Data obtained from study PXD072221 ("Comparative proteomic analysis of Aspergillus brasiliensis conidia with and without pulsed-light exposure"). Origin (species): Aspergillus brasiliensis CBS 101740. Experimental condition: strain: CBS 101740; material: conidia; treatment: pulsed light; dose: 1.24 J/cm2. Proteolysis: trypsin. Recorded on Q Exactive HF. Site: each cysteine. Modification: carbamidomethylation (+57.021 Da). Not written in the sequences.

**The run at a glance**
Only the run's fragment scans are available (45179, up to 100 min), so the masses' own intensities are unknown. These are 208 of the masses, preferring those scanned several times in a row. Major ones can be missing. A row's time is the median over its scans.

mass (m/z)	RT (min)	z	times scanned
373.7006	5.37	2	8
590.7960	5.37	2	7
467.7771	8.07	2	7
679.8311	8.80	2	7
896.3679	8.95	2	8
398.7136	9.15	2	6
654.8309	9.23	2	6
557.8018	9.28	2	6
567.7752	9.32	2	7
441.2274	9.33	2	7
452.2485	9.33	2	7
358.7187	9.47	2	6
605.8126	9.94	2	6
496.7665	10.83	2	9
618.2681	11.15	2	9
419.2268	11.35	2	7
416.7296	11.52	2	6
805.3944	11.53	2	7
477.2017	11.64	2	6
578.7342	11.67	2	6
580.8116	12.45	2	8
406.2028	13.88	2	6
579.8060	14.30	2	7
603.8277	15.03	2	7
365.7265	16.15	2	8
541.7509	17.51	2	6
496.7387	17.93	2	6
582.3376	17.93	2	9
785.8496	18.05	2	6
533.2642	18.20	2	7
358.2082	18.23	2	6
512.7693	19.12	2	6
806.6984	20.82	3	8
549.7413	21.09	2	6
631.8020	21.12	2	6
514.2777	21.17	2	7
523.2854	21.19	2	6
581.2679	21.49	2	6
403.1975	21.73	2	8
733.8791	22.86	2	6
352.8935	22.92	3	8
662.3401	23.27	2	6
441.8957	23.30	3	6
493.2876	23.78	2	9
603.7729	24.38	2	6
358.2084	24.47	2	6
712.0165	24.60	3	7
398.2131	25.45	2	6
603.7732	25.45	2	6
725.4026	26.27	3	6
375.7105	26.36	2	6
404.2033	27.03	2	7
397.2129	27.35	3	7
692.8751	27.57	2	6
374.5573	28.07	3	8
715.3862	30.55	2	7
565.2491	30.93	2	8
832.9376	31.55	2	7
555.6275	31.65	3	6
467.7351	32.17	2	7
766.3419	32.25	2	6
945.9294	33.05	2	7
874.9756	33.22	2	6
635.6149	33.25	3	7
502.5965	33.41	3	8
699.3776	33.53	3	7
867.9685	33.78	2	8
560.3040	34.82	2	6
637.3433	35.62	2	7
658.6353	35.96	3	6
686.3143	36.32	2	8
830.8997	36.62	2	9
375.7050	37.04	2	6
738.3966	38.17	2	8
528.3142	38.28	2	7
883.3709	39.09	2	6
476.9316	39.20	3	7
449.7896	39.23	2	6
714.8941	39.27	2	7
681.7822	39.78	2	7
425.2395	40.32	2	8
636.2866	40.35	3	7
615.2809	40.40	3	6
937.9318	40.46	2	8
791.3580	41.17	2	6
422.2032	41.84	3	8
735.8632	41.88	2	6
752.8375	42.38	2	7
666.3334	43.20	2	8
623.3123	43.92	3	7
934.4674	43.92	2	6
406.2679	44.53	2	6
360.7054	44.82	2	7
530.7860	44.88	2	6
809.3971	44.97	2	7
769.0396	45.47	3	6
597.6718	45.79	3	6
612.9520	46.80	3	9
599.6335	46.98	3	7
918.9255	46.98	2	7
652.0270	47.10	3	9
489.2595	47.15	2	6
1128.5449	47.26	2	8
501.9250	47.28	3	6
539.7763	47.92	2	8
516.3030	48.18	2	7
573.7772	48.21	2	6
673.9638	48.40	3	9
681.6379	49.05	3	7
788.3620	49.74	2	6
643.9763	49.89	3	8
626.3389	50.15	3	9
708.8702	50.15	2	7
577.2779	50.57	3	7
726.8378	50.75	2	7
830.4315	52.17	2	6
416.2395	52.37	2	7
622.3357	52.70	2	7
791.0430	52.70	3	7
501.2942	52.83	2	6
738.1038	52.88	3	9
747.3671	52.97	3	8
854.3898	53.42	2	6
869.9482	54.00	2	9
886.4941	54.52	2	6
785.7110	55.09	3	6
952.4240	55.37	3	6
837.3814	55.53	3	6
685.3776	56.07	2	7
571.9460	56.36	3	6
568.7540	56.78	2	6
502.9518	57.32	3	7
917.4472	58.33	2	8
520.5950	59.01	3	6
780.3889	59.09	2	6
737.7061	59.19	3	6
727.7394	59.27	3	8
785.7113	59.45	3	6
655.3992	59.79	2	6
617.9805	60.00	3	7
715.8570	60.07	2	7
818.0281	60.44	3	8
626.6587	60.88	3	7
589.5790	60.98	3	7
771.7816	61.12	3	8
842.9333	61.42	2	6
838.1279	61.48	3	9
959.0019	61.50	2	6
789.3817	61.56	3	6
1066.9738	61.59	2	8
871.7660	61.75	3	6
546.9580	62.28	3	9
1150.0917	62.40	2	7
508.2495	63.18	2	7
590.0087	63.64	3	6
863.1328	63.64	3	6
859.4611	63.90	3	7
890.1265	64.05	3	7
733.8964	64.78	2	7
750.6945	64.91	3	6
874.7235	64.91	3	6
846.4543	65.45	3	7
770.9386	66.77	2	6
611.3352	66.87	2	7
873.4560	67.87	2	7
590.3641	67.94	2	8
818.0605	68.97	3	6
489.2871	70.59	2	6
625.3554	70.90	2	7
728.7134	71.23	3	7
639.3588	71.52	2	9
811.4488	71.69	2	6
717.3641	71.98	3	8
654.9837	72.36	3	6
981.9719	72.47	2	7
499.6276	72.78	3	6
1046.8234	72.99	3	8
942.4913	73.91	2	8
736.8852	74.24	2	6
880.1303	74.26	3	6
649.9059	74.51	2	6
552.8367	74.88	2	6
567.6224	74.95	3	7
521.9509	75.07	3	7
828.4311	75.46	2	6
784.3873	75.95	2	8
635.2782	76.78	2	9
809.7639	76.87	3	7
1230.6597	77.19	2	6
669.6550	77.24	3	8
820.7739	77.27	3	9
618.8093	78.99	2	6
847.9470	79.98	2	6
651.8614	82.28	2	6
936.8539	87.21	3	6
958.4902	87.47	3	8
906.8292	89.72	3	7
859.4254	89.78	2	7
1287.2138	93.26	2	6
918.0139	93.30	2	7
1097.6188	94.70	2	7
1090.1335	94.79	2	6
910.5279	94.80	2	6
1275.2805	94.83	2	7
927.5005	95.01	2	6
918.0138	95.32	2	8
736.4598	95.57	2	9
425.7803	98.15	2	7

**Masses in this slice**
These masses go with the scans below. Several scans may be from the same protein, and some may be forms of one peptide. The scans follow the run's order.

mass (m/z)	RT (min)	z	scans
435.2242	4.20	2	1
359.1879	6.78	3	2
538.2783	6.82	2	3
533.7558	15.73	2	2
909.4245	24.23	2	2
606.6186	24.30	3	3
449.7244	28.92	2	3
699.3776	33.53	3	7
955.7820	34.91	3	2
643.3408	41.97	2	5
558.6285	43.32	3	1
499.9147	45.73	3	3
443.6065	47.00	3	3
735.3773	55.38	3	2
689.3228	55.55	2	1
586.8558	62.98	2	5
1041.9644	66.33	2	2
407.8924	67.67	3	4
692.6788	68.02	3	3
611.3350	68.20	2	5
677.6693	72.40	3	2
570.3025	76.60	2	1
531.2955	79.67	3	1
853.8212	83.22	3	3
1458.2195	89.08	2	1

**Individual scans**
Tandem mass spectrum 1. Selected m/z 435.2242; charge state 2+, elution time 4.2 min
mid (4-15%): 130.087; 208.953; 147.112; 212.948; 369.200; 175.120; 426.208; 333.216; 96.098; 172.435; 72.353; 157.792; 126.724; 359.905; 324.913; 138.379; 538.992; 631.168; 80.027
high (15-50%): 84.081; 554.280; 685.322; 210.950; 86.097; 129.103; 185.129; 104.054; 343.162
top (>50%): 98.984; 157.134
Peptide call: ALMANHGR - 0.95
Fragment ions:
* 157.134 = a2
* 554.280 = y5
* 685.322 = y6
* 86.097 = Imm-L/I
* 185.129 = b2
* 104.054 = Imm-M
* 343.162 = y6++
* 369.200 = y3
* 175.120 = y1

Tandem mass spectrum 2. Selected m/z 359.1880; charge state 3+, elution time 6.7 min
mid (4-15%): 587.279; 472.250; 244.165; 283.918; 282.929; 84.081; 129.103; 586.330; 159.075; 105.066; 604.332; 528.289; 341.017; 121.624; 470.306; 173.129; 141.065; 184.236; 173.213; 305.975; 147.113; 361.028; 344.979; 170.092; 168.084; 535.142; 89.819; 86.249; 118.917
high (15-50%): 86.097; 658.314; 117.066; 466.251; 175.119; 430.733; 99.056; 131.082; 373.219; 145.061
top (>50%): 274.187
Peptide call: GSADTVRDVR - 0.99
Fragment ions:
* 274.187 = y2
* 117.066 = a2
* 466.251 = y8++
* 175.119 = y1
* 430.733 = y7++
* 131.082 = internal SA-CO
* 373.219 = y6++
* 145.061 = b2
* 472.250 = internal DTVR
* 159.075 = internal SA
* 528.289 = y4-NH3
* 141.065 = internal SA-H2O

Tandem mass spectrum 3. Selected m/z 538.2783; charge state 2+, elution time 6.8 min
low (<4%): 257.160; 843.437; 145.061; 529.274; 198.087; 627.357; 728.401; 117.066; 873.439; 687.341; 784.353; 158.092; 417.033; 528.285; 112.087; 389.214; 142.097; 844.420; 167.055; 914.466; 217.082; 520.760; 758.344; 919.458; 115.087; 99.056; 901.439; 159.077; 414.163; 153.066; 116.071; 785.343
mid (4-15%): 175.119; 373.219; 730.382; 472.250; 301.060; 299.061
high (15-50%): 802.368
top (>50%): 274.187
Same neutral mass as scan 2, at another charge and at about the same time. The peaks in common include scan 2's b2, y1, y2 and y6++.
Peptide call: GSADTVRDVR - 0.99
Fragment ions:
* 274.187 = y2
* 802.368 = b8
* 175.119 = y1
* 373.219 = y6++
* 472.250 = internal DTVR
* 257.160 = y2-NH3
* 843.437 = y7-NH3
* 145.061 = b2
* 529.274 = precursor-H2O++
* 198.087 = b3-H2O
* 627.357 = y5-NH3
* 728.401 = y6-NH3
* 117.066 = a2
* 873.439 = a9
* 687.341 = b7
* 784.353 = b8-H2O
* 158.092 = y1-NH3
* 528.285 = y4-NH3
* 112.087 = Imm-R-NH3
* 389.214 = y3
* 914.466 = y8-NH3
* 217.082 = internal DT
* 901.439 = b9
* 159.077 = internal SA
* 414.163 = b5-H2O
* 785.343 = b8-NH3

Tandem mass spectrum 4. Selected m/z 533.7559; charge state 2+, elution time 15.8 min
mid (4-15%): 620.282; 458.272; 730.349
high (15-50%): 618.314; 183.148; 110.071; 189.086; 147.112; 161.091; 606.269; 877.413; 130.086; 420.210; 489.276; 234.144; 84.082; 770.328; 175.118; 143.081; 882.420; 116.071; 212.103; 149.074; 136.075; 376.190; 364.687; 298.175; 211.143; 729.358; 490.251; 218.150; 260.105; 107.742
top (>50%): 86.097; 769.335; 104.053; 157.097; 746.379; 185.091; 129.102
Peptide call: SPIYADGESK - 0.99
Fragment ions:
* 86.097 = Imm-L/I
* 769.335 = y7
* 157.097 = a2
* 185.091 = b2
* 129.102 = y1-H2O
* 183.148 = internal PI-CO
* 147.112 = y1
* 606.269 = y6
* 130.086 = y1-NH3
* 420.210 = y4
* 234.144 = y2
* 84.082 = Imm-K-NH3
* 882.420 = y8
* 136.075 = Imm-Y
* 298.175 = b3
* 211.143 = internal PI
Probably mixed in: STMQELNSR (2+, m/z 533.25): y1 175.118, b2 189.086, y3 376.190, y4 489.276, y6 746.379, y7 877.413

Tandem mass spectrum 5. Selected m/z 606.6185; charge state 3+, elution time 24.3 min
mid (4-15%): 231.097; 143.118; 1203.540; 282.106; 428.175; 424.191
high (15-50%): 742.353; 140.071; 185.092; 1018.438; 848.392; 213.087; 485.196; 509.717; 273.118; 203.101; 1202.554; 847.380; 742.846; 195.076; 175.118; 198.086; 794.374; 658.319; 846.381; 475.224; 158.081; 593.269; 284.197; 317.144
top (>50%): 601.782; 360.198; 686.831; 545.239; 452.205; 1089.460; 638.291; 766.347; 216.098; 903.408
Peptide call: ETSQGIIADHQYDGQR - 0.99
Fragment ions:
* 601.782 = y10++
* 360.198 = y3
* 686.831 = y12++
* 545.239 = y9++
* 452.205 = y7++
* 1089.460 = y9
* 638.291 = y5
* 766.347 = y6
* 216.098 = internal SQ
* 903.408 = y7
* 742.353 = y13-NH3++
* 1018.438 = y8
* 213.087 = b2-H2O
* 485.196 = b5-H2O
* 509.717 = y8++
* 273.118 = internal SQG
* 203.101 = a2
* 1202.554 = y10
* 175.118 = y1
* 198.086 = internal SQ-H2O
* 794.374 = y14++
* 658.319 = y11++
* 475.224 = y4
* 593.269 = y10-NH3++
* 284.197 = internal GII
* 317.144 = internal TSQ
* 231.097 = b2
* 428.175 = b4-H2O

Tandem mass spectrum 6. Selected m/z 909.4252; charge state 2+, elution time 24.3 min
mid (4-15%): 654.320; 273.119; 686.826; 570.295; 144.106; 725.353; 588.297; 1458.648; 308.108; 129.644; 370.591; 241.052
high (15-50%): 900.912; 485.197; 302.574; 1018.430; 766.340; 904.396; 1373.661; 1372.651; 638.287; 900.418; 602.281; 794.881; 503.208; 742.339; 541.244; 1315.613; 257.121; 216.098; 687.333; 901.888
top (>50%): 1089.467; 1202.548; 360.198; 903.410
The same neutral mass as scan 5, at another charge and at about the same time. Recurring here: that scan's y3, y5, y6, y7, y8, y9, y10 and y12++.
Peptide call: ETSQGIIADHQYDGQR - 0.99
Fragment ions:
* 1089.467 = y9
* 1202.548 = y10
* 360.198 = y3
* 903.410 = y7
* 900.912 = precursor-NH3++
* 485.197 = b5-H2O
* 1018.430 = y8
* 766.340 = y6
* 1373.661 = y12 isotope
* 1372.651 = y12
* 638.287 = y5
* 900.418 = precursor-H2O++
* 503.208 = b5
* 742.339 = y13-NH3++
* 216.098 = internal SQ
* 687.333 = y12++ isotope
* 273.119 = internal SQG
* 686.826 = y12++
* 1458.648 = b13

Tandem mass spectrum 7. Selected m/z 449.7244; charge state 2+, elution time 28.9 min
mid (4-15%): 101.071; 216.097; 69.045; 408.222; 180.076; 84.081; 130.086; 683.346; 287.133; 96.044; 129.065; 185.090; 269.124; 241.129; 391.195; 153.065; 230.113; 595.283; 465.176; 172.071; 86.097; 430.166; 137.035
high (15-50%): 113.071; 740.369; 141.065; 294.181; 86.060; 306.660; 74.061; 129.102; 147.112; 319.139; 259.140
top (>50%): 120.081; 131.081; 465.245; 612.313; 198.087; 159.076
Peptide call: GTGAFGNFK - 0.99
Fragment ions:
* 120.081 = Imm-F
* 131.081 = a2
* 465.245 = y4
* 612.313 = y5
* 198.087 = b3-H2O
* 159.076 = b2
* 740.369 = y7
* 141.065 = b2-H2O
* 294.181 = y2
* 306.660 = y5++
* 74.061 = Imm-T
* 129.102 = y1-H2O
* 147.112 = y1
* 319.139 = internal FGN
* 259.140 = a4
* 101.071 = internal GA-CO
* 216.097 = b3
* 408.222 = y3
* 84.081 = Imm-K-NH3
* 130.086 = y1-NH3
* 683.346 = y6
* 287.133 = b4
* 129.065 = internal GA
* 269.124 = b4-H2O
* 391.195 = y3-NH3
* 230.113 = internal TGA
* 595.283 = y5-NH3
* 172.071 = internal GN

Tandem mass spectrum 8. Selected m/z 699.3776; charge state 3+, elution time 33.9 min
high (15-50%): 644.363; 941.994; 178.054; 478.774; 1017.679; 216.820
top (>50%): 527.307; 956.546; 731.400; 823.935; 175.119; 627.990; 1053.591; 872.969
Peptide call: TIHVSQTEFPPKSPTIASR - 0.90
Fragment ions:
* 527.307 = y10++
* 956.546 = y9
* 731.400 = y7
* 175.119 = y1
* 1053.591 = y10
* 872.969 = y16++
* 644.363 = y6
* 478.774 = y9++

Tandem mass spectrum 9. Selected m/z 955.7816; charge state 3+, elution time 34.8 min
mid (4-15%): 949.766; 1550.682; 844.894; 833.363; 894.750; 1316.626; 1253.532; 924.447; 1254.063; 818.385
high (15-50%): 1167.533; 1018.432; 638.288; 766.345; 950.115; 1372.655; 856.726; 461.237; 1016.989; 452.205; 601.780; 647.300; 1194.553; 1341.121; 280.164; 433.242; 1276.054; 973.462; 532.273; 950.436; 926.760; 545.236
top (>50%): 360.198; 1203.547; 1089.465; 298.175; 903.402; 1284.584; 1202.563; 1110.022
Compared with scan 6, this peptide measures about 1047.49 Da heavier. Recurring here: that scan's y3, y5, y6, y7, y8, y9, y10 and y12. Moved by the same mass: that scan's b5 to 1550.682 (b15 here).
Peptide call: SPIYADGESKETSQGIIADHQYDGQR - 0.99
Fragment ions:
* 360.198 = y3
* 1089.465 = y9
* 298.175 = b3
* 903.402 = y7
* 1284.584 = y23++
* 1202.563 = y10
* 1110.022 = y20++
* 1167.533 = y21++
* 1018.432 = y8
* 638.288 = y5
* 766.345 = y6
* 1372.655 = y12
* 856.726 = y23+++
* 461.237 = b4
* 1016.989 = y18++
* 452.205 = y7++
* 601.780 = y10++
* 647.300 = b6
* 1341.121 = y24++
* 280.164 = b3-H2O
* 433.242 = a4
* 1276.054 = y23-NH3++
* 973.462 = y17++
* 532.273 = b5
* 545.236 = y9++
* 949.766 = precursor-H2O+++
* 1550.682 = b15
* 844.894 = y15++
* 833.363 = b8
* 924.447 = b18++

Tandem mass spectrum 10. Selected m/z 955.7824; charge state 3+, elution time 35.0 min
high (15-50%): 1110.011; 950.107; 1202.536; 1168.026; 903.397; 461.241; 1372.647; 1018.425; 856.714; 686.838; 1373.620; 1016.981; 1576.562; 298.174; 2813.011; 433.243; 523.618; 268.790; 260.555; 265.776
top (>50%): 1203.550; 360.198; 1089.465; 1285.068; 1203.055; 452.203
The same precursor as scan 9 and at about the same time. The peaks in common include that scan's y7, y7++, y8, y9, y12, y18++, y20++ and y23+++.
Peptide call: SPIYADGESKETSQGIIADHQYDGQR - 0.90
Fragment ions:
* 1203.550 = y22++ isotope
* 360.198 = y3
* 1089.465 = y9
* 1203.055 = y22++
* 452.203 = y7++
* 1110.011 = y20++
* 950.107 = precursor-NH3+++
* 1202.536 = y10
* 903.397 = y7
* 461.241 = b4
* 1372.647 = y12
* 1018.425 = y8
* 856.714 = y23+++
* 686.838 = y12++
* 1016.981 = y18++
* 298.174 = b3
* 433.243 = a4

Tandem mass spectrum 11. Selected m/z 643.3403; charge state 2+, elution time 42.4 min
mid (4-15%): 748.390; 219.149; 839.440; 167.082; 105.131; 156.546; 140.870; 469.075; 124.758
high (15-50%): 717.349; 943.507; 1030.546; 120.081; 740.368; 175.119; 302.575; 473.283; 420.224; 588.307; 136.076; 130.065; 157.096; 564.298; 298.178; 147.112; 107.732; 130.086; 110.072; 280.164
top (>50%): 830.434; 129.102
Peptide call: TGPSLLEDQVAR - 0.99
Fragment ions:
* 830.434 = y7
* 717.349 = y6
* 943.507 = y8
* 1030.546 = y9
* 175.119 = y1
* 473.283 = y4
* 588.307 = y5
* 564.298 = y10++

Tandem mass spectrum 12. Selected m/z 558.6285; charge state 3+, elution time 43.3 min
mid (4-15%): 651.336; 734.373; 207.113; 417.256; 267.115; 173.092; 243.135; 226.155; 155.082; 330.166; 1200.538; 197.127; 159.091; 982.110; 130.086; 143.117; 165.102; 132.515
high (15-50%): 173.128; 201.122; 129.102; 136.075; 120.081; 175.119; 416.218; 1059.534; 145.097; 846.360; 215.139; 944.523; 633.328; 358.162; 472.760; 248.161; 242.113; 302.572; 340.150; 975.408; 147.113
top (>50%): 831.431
Peptide call: ATSIELDLPTTDNKR - 0.99
Fragment ions:
* 831.431 = y7
* 173.128 = internal SI-CO
* 201.122 = internal SI
* 175.119 = y1
* 416.218 = y7++
* 1059.534 = y9
* 145.097 = a2
* 215.139 = internal IE-CO
* 944.523 = y8
* 633.328 = y5
* 358.162 = internal ELD
* 472.760 = y8++
* 242.113 = b3-H2O
* 340.150 = internal ELD-H2O
* 651.336 = y11++
* 734.373 = y6
* 417.256 = y3
* 173.092 = b2
* 243.135 = internal IE
* 155.082 = b2-H2O
* 330.166 = internal SIE

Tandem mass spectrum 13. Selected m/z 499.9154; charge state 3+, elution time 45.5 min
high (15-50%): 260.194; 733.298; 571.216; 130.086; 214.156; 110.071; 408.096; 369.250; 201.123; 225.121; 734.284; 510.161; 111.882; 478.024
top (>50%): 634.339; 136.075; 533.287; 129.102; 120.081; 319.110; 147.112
Peptide call: unknown

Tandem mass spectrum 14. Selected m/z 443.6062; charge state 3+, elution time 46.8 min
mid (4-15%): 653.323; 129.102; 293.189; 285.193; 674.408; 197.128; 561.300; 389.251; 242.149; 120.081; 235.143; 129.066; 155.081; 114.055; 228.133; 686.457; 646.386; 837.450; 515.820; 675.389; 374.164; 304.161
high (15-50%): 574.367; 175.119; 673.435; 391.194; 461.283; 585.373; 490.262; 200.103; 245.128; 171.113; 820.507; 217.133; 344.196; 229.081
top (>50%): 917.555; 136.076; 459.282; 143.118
Peptide call: VAGALPFVIGTKR - 0.99
Fragment ions:
* 917.555 = y8
* 459.282 = y8++
* 143.118 = a2
* 574.367 = y5
* 175.119 = y1
* 673.435 = y6
* 461.283 = y4
* 200.103 = internal AGA
* 245.128 = internal PF
* 171.113 = b2
* 820.507 = y7
* 217.133 = internal PF-CO
* 344.196 = internal PFV
* 242.149 = internal GAL
* 120.081 = Imm-F
* 129.066 = internal AG
* 228.133 = b3
* 515.820 = y9++

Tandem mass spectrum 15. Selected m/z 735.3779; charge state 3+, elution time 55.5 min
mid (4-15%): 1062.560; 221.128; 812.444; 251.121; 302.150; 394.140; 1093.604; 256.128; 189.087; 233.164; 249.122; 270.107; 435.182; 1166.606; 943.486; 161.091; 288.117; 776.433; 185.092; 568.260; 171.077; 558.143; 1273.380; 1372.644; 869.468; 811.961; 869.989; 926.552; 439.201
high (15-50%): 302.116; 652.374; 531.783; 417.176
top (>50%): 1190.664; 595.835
Peptide call: STMFDATFIPGGPHVETLRK - 0.90
Fragment ions:
* 1190.664 = y11
* 595.835 = y11++
* 302.116 = b3-H2O
* 652.374 = y12++
* 221.128 = internal TF-CO
* 394.140 = internal MFD
* 1093.604 = y10
* 189.087 = b2
* 249.122 = internal TF
* 270.107 = internal DAT-H2O
* 161.091 = a2
* 288.117 = internal DAT
* 776.433 = y14++
* 171.077 = b2-H2O
* 869.468 = y16++
* 811.961 = y15++

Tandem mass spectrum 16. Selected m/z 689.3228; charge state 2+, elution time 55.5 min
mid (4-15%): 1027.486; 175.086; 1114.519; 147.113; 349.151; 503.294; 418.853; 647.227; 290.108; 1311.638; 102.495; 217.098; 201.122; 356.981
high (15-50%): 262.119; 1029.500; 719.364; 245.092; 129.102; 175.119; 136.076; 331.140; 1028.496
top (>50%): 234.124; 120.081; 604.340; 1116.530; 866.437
Peptide call: NFSYFDTQISR - 0.99
Fragment ions:
* 234.124 = a2
* 120.081 = Imm-F
* 604.340 = y5
* 1116.530 = y9
* 866.437 = y7
* 262.119 = b2
* 1029.500 = y8
* 719.364 = y6
* 245.092 = b2-NH3
* 175.119 = y1
* 136.076 = Imm-Y
* 331.140 = b3-H2O
* 349.151 = b3
* 503.294 = y4
* 201.122 = internal IS

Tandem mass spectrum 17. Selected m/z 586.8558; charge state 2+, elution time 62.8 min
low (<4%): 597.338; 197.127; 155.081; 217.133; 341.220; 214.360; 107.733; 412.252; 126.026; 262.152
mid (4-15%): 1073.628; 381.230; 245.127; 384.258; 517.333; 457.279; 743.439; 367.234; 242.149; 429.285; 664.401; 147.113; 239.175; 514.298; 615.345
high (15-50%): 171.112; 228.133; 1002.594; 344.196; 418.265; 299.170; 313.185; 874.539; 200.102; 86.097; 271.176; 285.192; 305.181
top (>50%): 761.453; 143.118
Compared with scan 14, this peptide measures about 156.10 Da lighter. Shared peaks include that scan's b2 and b3. Moved by the same mass: scan 14's y4 to 305.181 (y3 here), y5 to 418.265 (y4 here), y6 to 517.333 (y5 here), y7 to 664.401 (y6 here), y8 to 761.453 (y7 here).
Peptide call: VAGALPFVIGTK - 0.99
Fragment ions:
* 761.453 = y7
* 143.118 = a2
* 171.112 = b2
* 228.133 = b3
* 1002.594 = y10
* 344.196 = internal PFV
* 418.265 = y4
* 299.170 = b4
* 313.185 = internal AGAL
* 874.539 = y8
* 200.102 = internal AGA
* 86.097 = Imm-L/I
* 271.176 = a4
* 305.181 = y3
* 1073.628 = y11
* 381.230 = y7++
* 245.127 = internal PF
* 384.258 = a5
* 517.333 = y5
* 457.279 = internal LPFV
* 743.439 = y7-H2O
* 242.149 = internal GAL
* 664.401 = y6
* 147.113 = y1
* 514.298 = internal PFVIG
* 615.345 = internal PFVIGT
* 217.133 = internal PF-CO
* 412.252 = b5

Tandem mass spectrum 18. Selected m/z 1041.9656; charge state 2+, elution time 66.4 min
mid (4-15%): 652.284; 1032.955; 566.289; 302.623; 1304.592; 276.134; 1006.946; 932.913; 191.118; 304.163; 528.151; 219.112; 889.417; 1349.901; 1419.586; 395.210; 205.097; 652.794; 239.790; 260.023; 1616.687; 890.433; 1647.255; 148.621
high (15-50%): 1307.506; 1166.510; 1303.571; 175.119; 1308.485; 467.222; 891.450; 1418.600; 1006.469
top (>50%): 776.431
Peptide call: AFGFELDHCDDPIVYER - 0.99
Fragment ions:
* 776.431 = y6
* 1307.506 = b11
* 1166.510 = y9
* 1303.571 = y10
* 175.119 = y1
* 467.222 = y3
* 891.450 = y7
* 1418.600 = y11
* 1006.469 = y8
* 652.284 = y10++
* 1032.955 = precursor-H2O++
* 566.289 = y4
* 276.134 = b3
* 932.913 = y15++
* 191.118 = a2
* 304.163 = y2
* 528.151 = internal DHCD
* 219.112 = b2
* 205.097 = internal FG
* 1616.687 = b14

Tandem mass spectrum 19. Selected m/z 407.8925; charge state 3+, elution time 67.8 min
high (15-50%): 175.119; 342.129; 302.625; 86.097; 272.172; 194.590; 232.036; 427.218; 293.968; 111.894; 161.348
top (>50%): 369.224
Peptide call: IWPEDLVPPR - 0.90
Fragment ions:
* 369.224 = y3
* 175.119 = y1
* 342.129 = internal PED
* 86.097 = Imm-L/I
* 272.172 = y2

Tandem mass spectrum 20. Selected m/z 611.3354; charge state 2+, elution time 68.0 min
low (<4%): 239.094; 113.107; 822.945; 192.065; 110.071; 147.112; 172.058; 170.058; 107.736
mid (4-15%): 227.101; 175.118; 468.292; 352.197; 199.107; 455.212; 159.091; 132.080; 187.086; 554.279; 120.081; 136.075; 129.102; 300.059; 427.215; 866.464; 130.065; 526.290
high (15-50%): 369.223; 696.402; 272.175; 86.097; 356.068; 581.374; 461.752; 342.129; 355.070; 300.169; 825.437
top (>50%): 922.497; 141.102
Peptide call: IWPEDLVPPR - 0.99
Fragment ions:
* 922.497 = y8
* 369.223 = y3
* 696.402 = y6
* 86.097 = Imm-L/I
* 581.374 = y5
* 461.752 = y8++
* 342.129 = internal PED
* 300.169 = b2
* 825.437 = y7
* 227.101 = internal PE
* 175.118 = y1
* 468.292 = y4
* 352.197 = y3-NH3
* 199.107 = internal PE-CO
* 455.212 = internal PEDL
* 159.091 = Imm-W
* 554.279 = internal PEDLV

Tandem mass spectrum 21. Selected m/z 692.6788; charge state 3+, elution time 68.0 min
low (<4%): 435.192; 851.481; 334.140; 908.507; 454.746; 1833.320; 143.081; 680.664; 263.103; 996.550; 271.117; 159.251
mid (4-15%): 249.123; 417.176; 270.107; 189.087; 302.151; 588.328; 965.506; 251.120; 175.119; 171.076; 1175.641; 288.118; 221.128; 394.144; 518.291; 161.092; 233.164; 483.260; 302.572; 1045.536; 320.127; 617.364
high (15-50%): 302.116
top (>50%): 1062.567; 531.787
Relative to scan 15, this peptide measures about 128.10 Da lighter. Recurring here: that scan's b2. Moved by the same mass, divided by the ion's charge: scan 15's y10 to 965.506 (y9 here), y11 to 1062.567 (y10 here), y11++ to 531.787 (y10++ here), y12++ to 588.328 (y11++ here).
Peptide call: STMFDATFIPGGPHVETLR - 0.99
Fragment ions:
* 1062.567 = y10
* 531.787 = y10++
* 302.116 = b3-H2O
* 249.123 = internal TF
* 270.107 = internal DAT-H2O
* 189.087 = b2
* 588.328 = y11++
* 965.506 = y9
* 175.119 = y1
* 171.076 = b2-H2O
* 1175.641 = y11
* 288.118 = internal DAT
* 221.128 = internal TF-CO
* 394.144 = internal MFD
* 518.291 = y4
* 161.092 = a2
* 483.260 = y9++
* 1045.536 = y10-NH3
* 320.127 = b3
* 617.364 = y5
* 851.481 = y7
* 334.140 = internal FDA
* 454.746 = y8++
* 263.103 = internal FD

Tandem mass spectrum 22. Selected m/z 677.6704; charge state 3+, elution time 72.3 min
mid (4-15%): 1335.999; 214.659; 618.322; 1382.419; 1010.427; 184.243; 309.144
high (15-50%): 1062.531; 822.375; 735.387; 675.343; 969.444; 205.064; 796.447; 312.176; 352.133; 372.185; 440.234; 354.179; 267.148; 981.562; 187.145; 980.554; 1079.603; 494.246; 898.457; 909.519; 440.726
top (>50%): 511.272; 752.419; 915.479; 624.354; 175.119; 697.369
Peptide call: GAKDFVGM[Oxidation]FFYQIAQHR - 0.99
Fragment ions:
* 511.272 = y4
* 752.419 = y6
* 915.479 = y7
* 624.354 = y5
* 175.119 = y1
* 1062.531 = y8
* 822.375 = b8
* 735.387 = y6-NH3
* 675.343 = b7
* 969.444 = b9
* 312.176 = y2
* 372.185 = b4
* 440.234 = y3
* 354.179 = b4-H2O
* 494.246 = y4-NH3
* 898.457 = y7-NH3
* 618.322 = b6
Probably mixed in: M[Oxidation]GFNDQEIVALVGAHSLGR (3+, m/z 677.34): b2 205.064, b3 352.133, y7 697.369, y9 909.519, y10 980.554

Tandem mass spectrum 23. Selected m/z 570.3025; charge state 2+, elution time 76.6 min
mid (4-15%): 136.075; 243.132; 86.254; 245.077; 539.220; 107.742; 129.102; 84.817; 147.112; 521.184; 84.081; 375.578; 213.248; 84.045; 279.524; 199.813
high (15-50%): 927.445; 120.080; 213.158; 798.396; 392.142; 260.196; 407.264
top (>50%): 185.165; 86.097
Peptide call: VLEFDEFLK - 0.99
Fragment ions:
* 185.165 = a2
* 86.097 = Imm-L/I
* 927.445 = y7
* 120.080 = Imm-F
* 213.158 = b2
* 798.396 = y6
* 392.142 = internal EFD
* 260.196 = y2
* 407.264 = y3
* 243.132 = internal LE
* 245.077 = internal DE
* 129.102 = y1-H2O
* 147.112 = y1
* 521.184 = internal EFDE
* 84.081 = Imm-K-NH3
* 84.045 = Imm-E-H2O

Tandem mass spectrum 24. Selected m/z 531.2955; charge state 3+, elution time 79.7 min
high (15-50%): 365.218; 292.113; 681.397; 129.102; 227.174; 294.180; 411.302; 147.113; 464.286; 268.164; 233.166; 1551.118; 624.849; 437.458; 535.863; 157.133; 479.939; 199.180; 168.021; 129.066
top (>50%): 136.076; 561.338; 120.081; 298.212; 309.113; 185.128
Peptide call: IAIIIGDGYDPVAFK - 0.99
Fragment ions:
* 136.076 = Imm-Y
* 561.338 = y5
* 120.081 = Imm-F
* 298.212 = b3
* 185.128 = b2
* 365.218 = y3
* 129.102 = y1-H2O
* 227.174 = internal II
* 294.180 = y2
* 147.113 = y1
* 464.286 = y4
* 268.164 = internal PVA
* 157.133 = a2
* 199.180 = internal II-CO

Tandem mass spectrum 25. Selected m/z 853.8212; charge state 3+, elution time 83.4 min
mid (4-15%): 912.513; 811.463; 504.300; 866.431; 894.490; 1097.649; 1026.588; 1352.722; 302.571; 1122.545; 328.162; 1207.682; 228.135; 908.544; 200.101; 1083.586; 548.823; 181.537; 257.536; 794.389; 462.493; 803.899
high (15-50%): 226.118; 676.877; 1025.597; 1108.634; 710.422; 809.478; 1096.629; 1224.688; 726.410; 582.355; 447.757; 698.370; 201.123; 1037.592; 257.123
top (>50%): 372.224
Peptide call: RLAEIDLTLAQQVAEVVGAPIPQK - 0.99
Fragment ions:
* 372.224 = y3
* 226.118 = internal PQ
* 676.877 = b12++
* 1025.597 = b9
* 1108.634 = y11
* 710.422 = y7
* 809.478 = y8
* 1096.629 = b10
* 1224.688 = b11
* 726.410 = b13++
* 582.355 = y5
* 447.757 = b8-H2O++
* 698.370 = b6
* 1037.592 = y10
* 257.123 = internal QQ
* 912.513 = b8
* 811.463 = b7
* 504.300 = b9-H2O++
* 894.490 = b8-H2O
* 1352.722 = b12
* 328.162 = internal AQQ
* 1207.682 = y12
* 228.135 = internal QV
* 908.544 = y9
* 200.101 = internal AQ
* 548.823 = b10++

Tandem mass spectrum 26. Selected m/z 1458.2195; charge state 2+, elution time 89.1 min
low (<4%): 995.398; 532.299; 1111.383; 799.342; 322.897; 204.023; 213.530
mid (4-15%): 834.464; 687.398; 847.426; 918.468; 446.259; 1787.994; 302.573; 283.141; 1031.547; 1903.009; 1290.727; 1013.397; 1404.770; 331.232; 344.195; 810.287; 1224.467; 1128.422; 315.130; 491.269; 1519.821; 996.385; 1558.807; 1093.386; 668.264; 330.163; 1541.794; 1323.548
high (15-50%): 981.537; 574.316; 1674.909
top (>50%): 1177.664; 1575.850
Peptide call: FYTDEGNWDLVGNNIPVFFIQDAIK - 0.99
Fragment ions:
* 1177.664 = y10
* 1575.850 = y14
* 981.537 = y8
* 574.316 = y5
* 1674.909 = y15
* 834.464 = y7
* 687.398 = y6
* 446.259 = y4
* 1787.994 = y16
* 283.141 = a2
* 1903.009 = y17
* 1290.727 = y11
* 1013.397 = b8
* 1404.770 = y12
* 331.232 = y3
* 344.195 = internal PVF
* 810.287 = b7-NH3
* 1224.467 = b10-NH3
* 1128.422 = b9
* 315.130 = internal QDA
* 996.385 = b8-NH3
* 1558.807 = y14-NH3
* 1323.548 = b11-NH3
* 995.398 = b8-H2O
* 1111.383 = b9-NH3

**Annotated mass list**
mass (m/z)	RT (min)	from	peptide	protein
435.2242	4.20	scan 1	ALMANHGR	Catalase (A0A1L9UD77)
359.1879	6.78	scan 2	GSADTVRDVR	Catalase (A0A1L9UD77)
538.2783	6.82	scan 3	GSADTVRDVR	Catalase (A0A1L9UD77)
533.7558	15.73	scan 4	SPIYADGESK	Catalase (A0A1L9UD77)
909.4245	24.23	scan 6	ETSQGIIADHQYDGQR	Catalase (A0A1L9UD77)
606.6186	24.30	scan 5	ETSQGIIADHQYDGQR	Catalase (A0A1L9UD77)
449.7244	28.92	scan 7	GTGAFGNFK	Catalase (A0A1L9UD77)
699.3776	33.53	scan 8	TIHVSQTEFPPKSPTIASR	Catalase (A0A1L9UD77)
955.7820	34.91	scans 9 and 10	SPIYADGESKETSQGIIADHQYDGQR	Catalase (A0A1L9UD77)
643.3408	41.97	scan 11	TGPSLLEDQVAR	Catalase (A0A1L9UD77)
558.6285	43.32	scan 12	ATSIELDLPTTDNKR	CS domain-containing protein (A0A1L9UQ49)
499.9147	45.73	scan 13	unassigned	-
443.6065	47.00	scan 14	VAGALPFVIGTKR	Catalase (A0A1L9UD77)
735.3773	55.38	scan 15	STMFDATFIPGGPHVETLRK	Catalase (A0A1L9UD77)
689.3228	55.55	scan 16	NFSYFDTQISR	Catalase (A0A1L9UD77)
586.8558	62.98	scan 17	VAGALPFVIGTK	Catalase (A0A1L9UD77)
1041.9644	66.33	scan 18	AFGFELDHCDDPIVYER	Catalase (A0A1L9UD77)
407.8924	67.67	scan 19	IWPEDLVPPR	Catalase (A0A1L9UD77)
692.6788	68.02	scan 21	STMFDATFIPGGPHVETLR	Catalase (A0A1L9UD77)
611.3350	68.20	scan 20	IWPEDLVPPR	Catalase (A0A1L9UD77)
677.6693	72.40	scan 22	GAKDFVGM[Oxidation]FFYQIAQHR	Catalase (A0A1L9UD77)
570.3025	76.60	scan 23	VLEFDEFLK	CS domain-containing protein (A0A1L9UQ49)
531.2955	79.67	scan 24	IAIIIGDGYDPVAFK	Catalase (A0A1L9UD77)
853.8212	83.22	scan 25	RLAEIDLTLAQQVAEVVGAPIPQK	Catalase (A0A1L9UD77)
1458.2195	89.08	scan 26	FYTDEGNWDLVGNNIPVFFIQDAIK	Catalase (A0A1L9UD77)

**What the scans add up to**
- Scans 1, 2, 3, 4, 5, 6, 7, 8, 9, 10, 11, 14, 15, 16, 17, 18, 19, 20, 21, 22, 24, 25 and 26: 19 peptides of Catalase (ASPBRDRAFT_130627, A0A1L9UD77). These scans cover residues 65-76, 96-104, 139-148, 154-178, 324-333, 377-387, 488-504, 509-540, 542-560, 562-576, 584-642 and 717-733 of its 748 residues.
- Scans 12 and 23: 2 peptides of CS domain-containing protein (ASPBRDRAFT_41532, A0A1L9UQ49). These scans cover residues 174-182 and 240-254 of its 313 residues.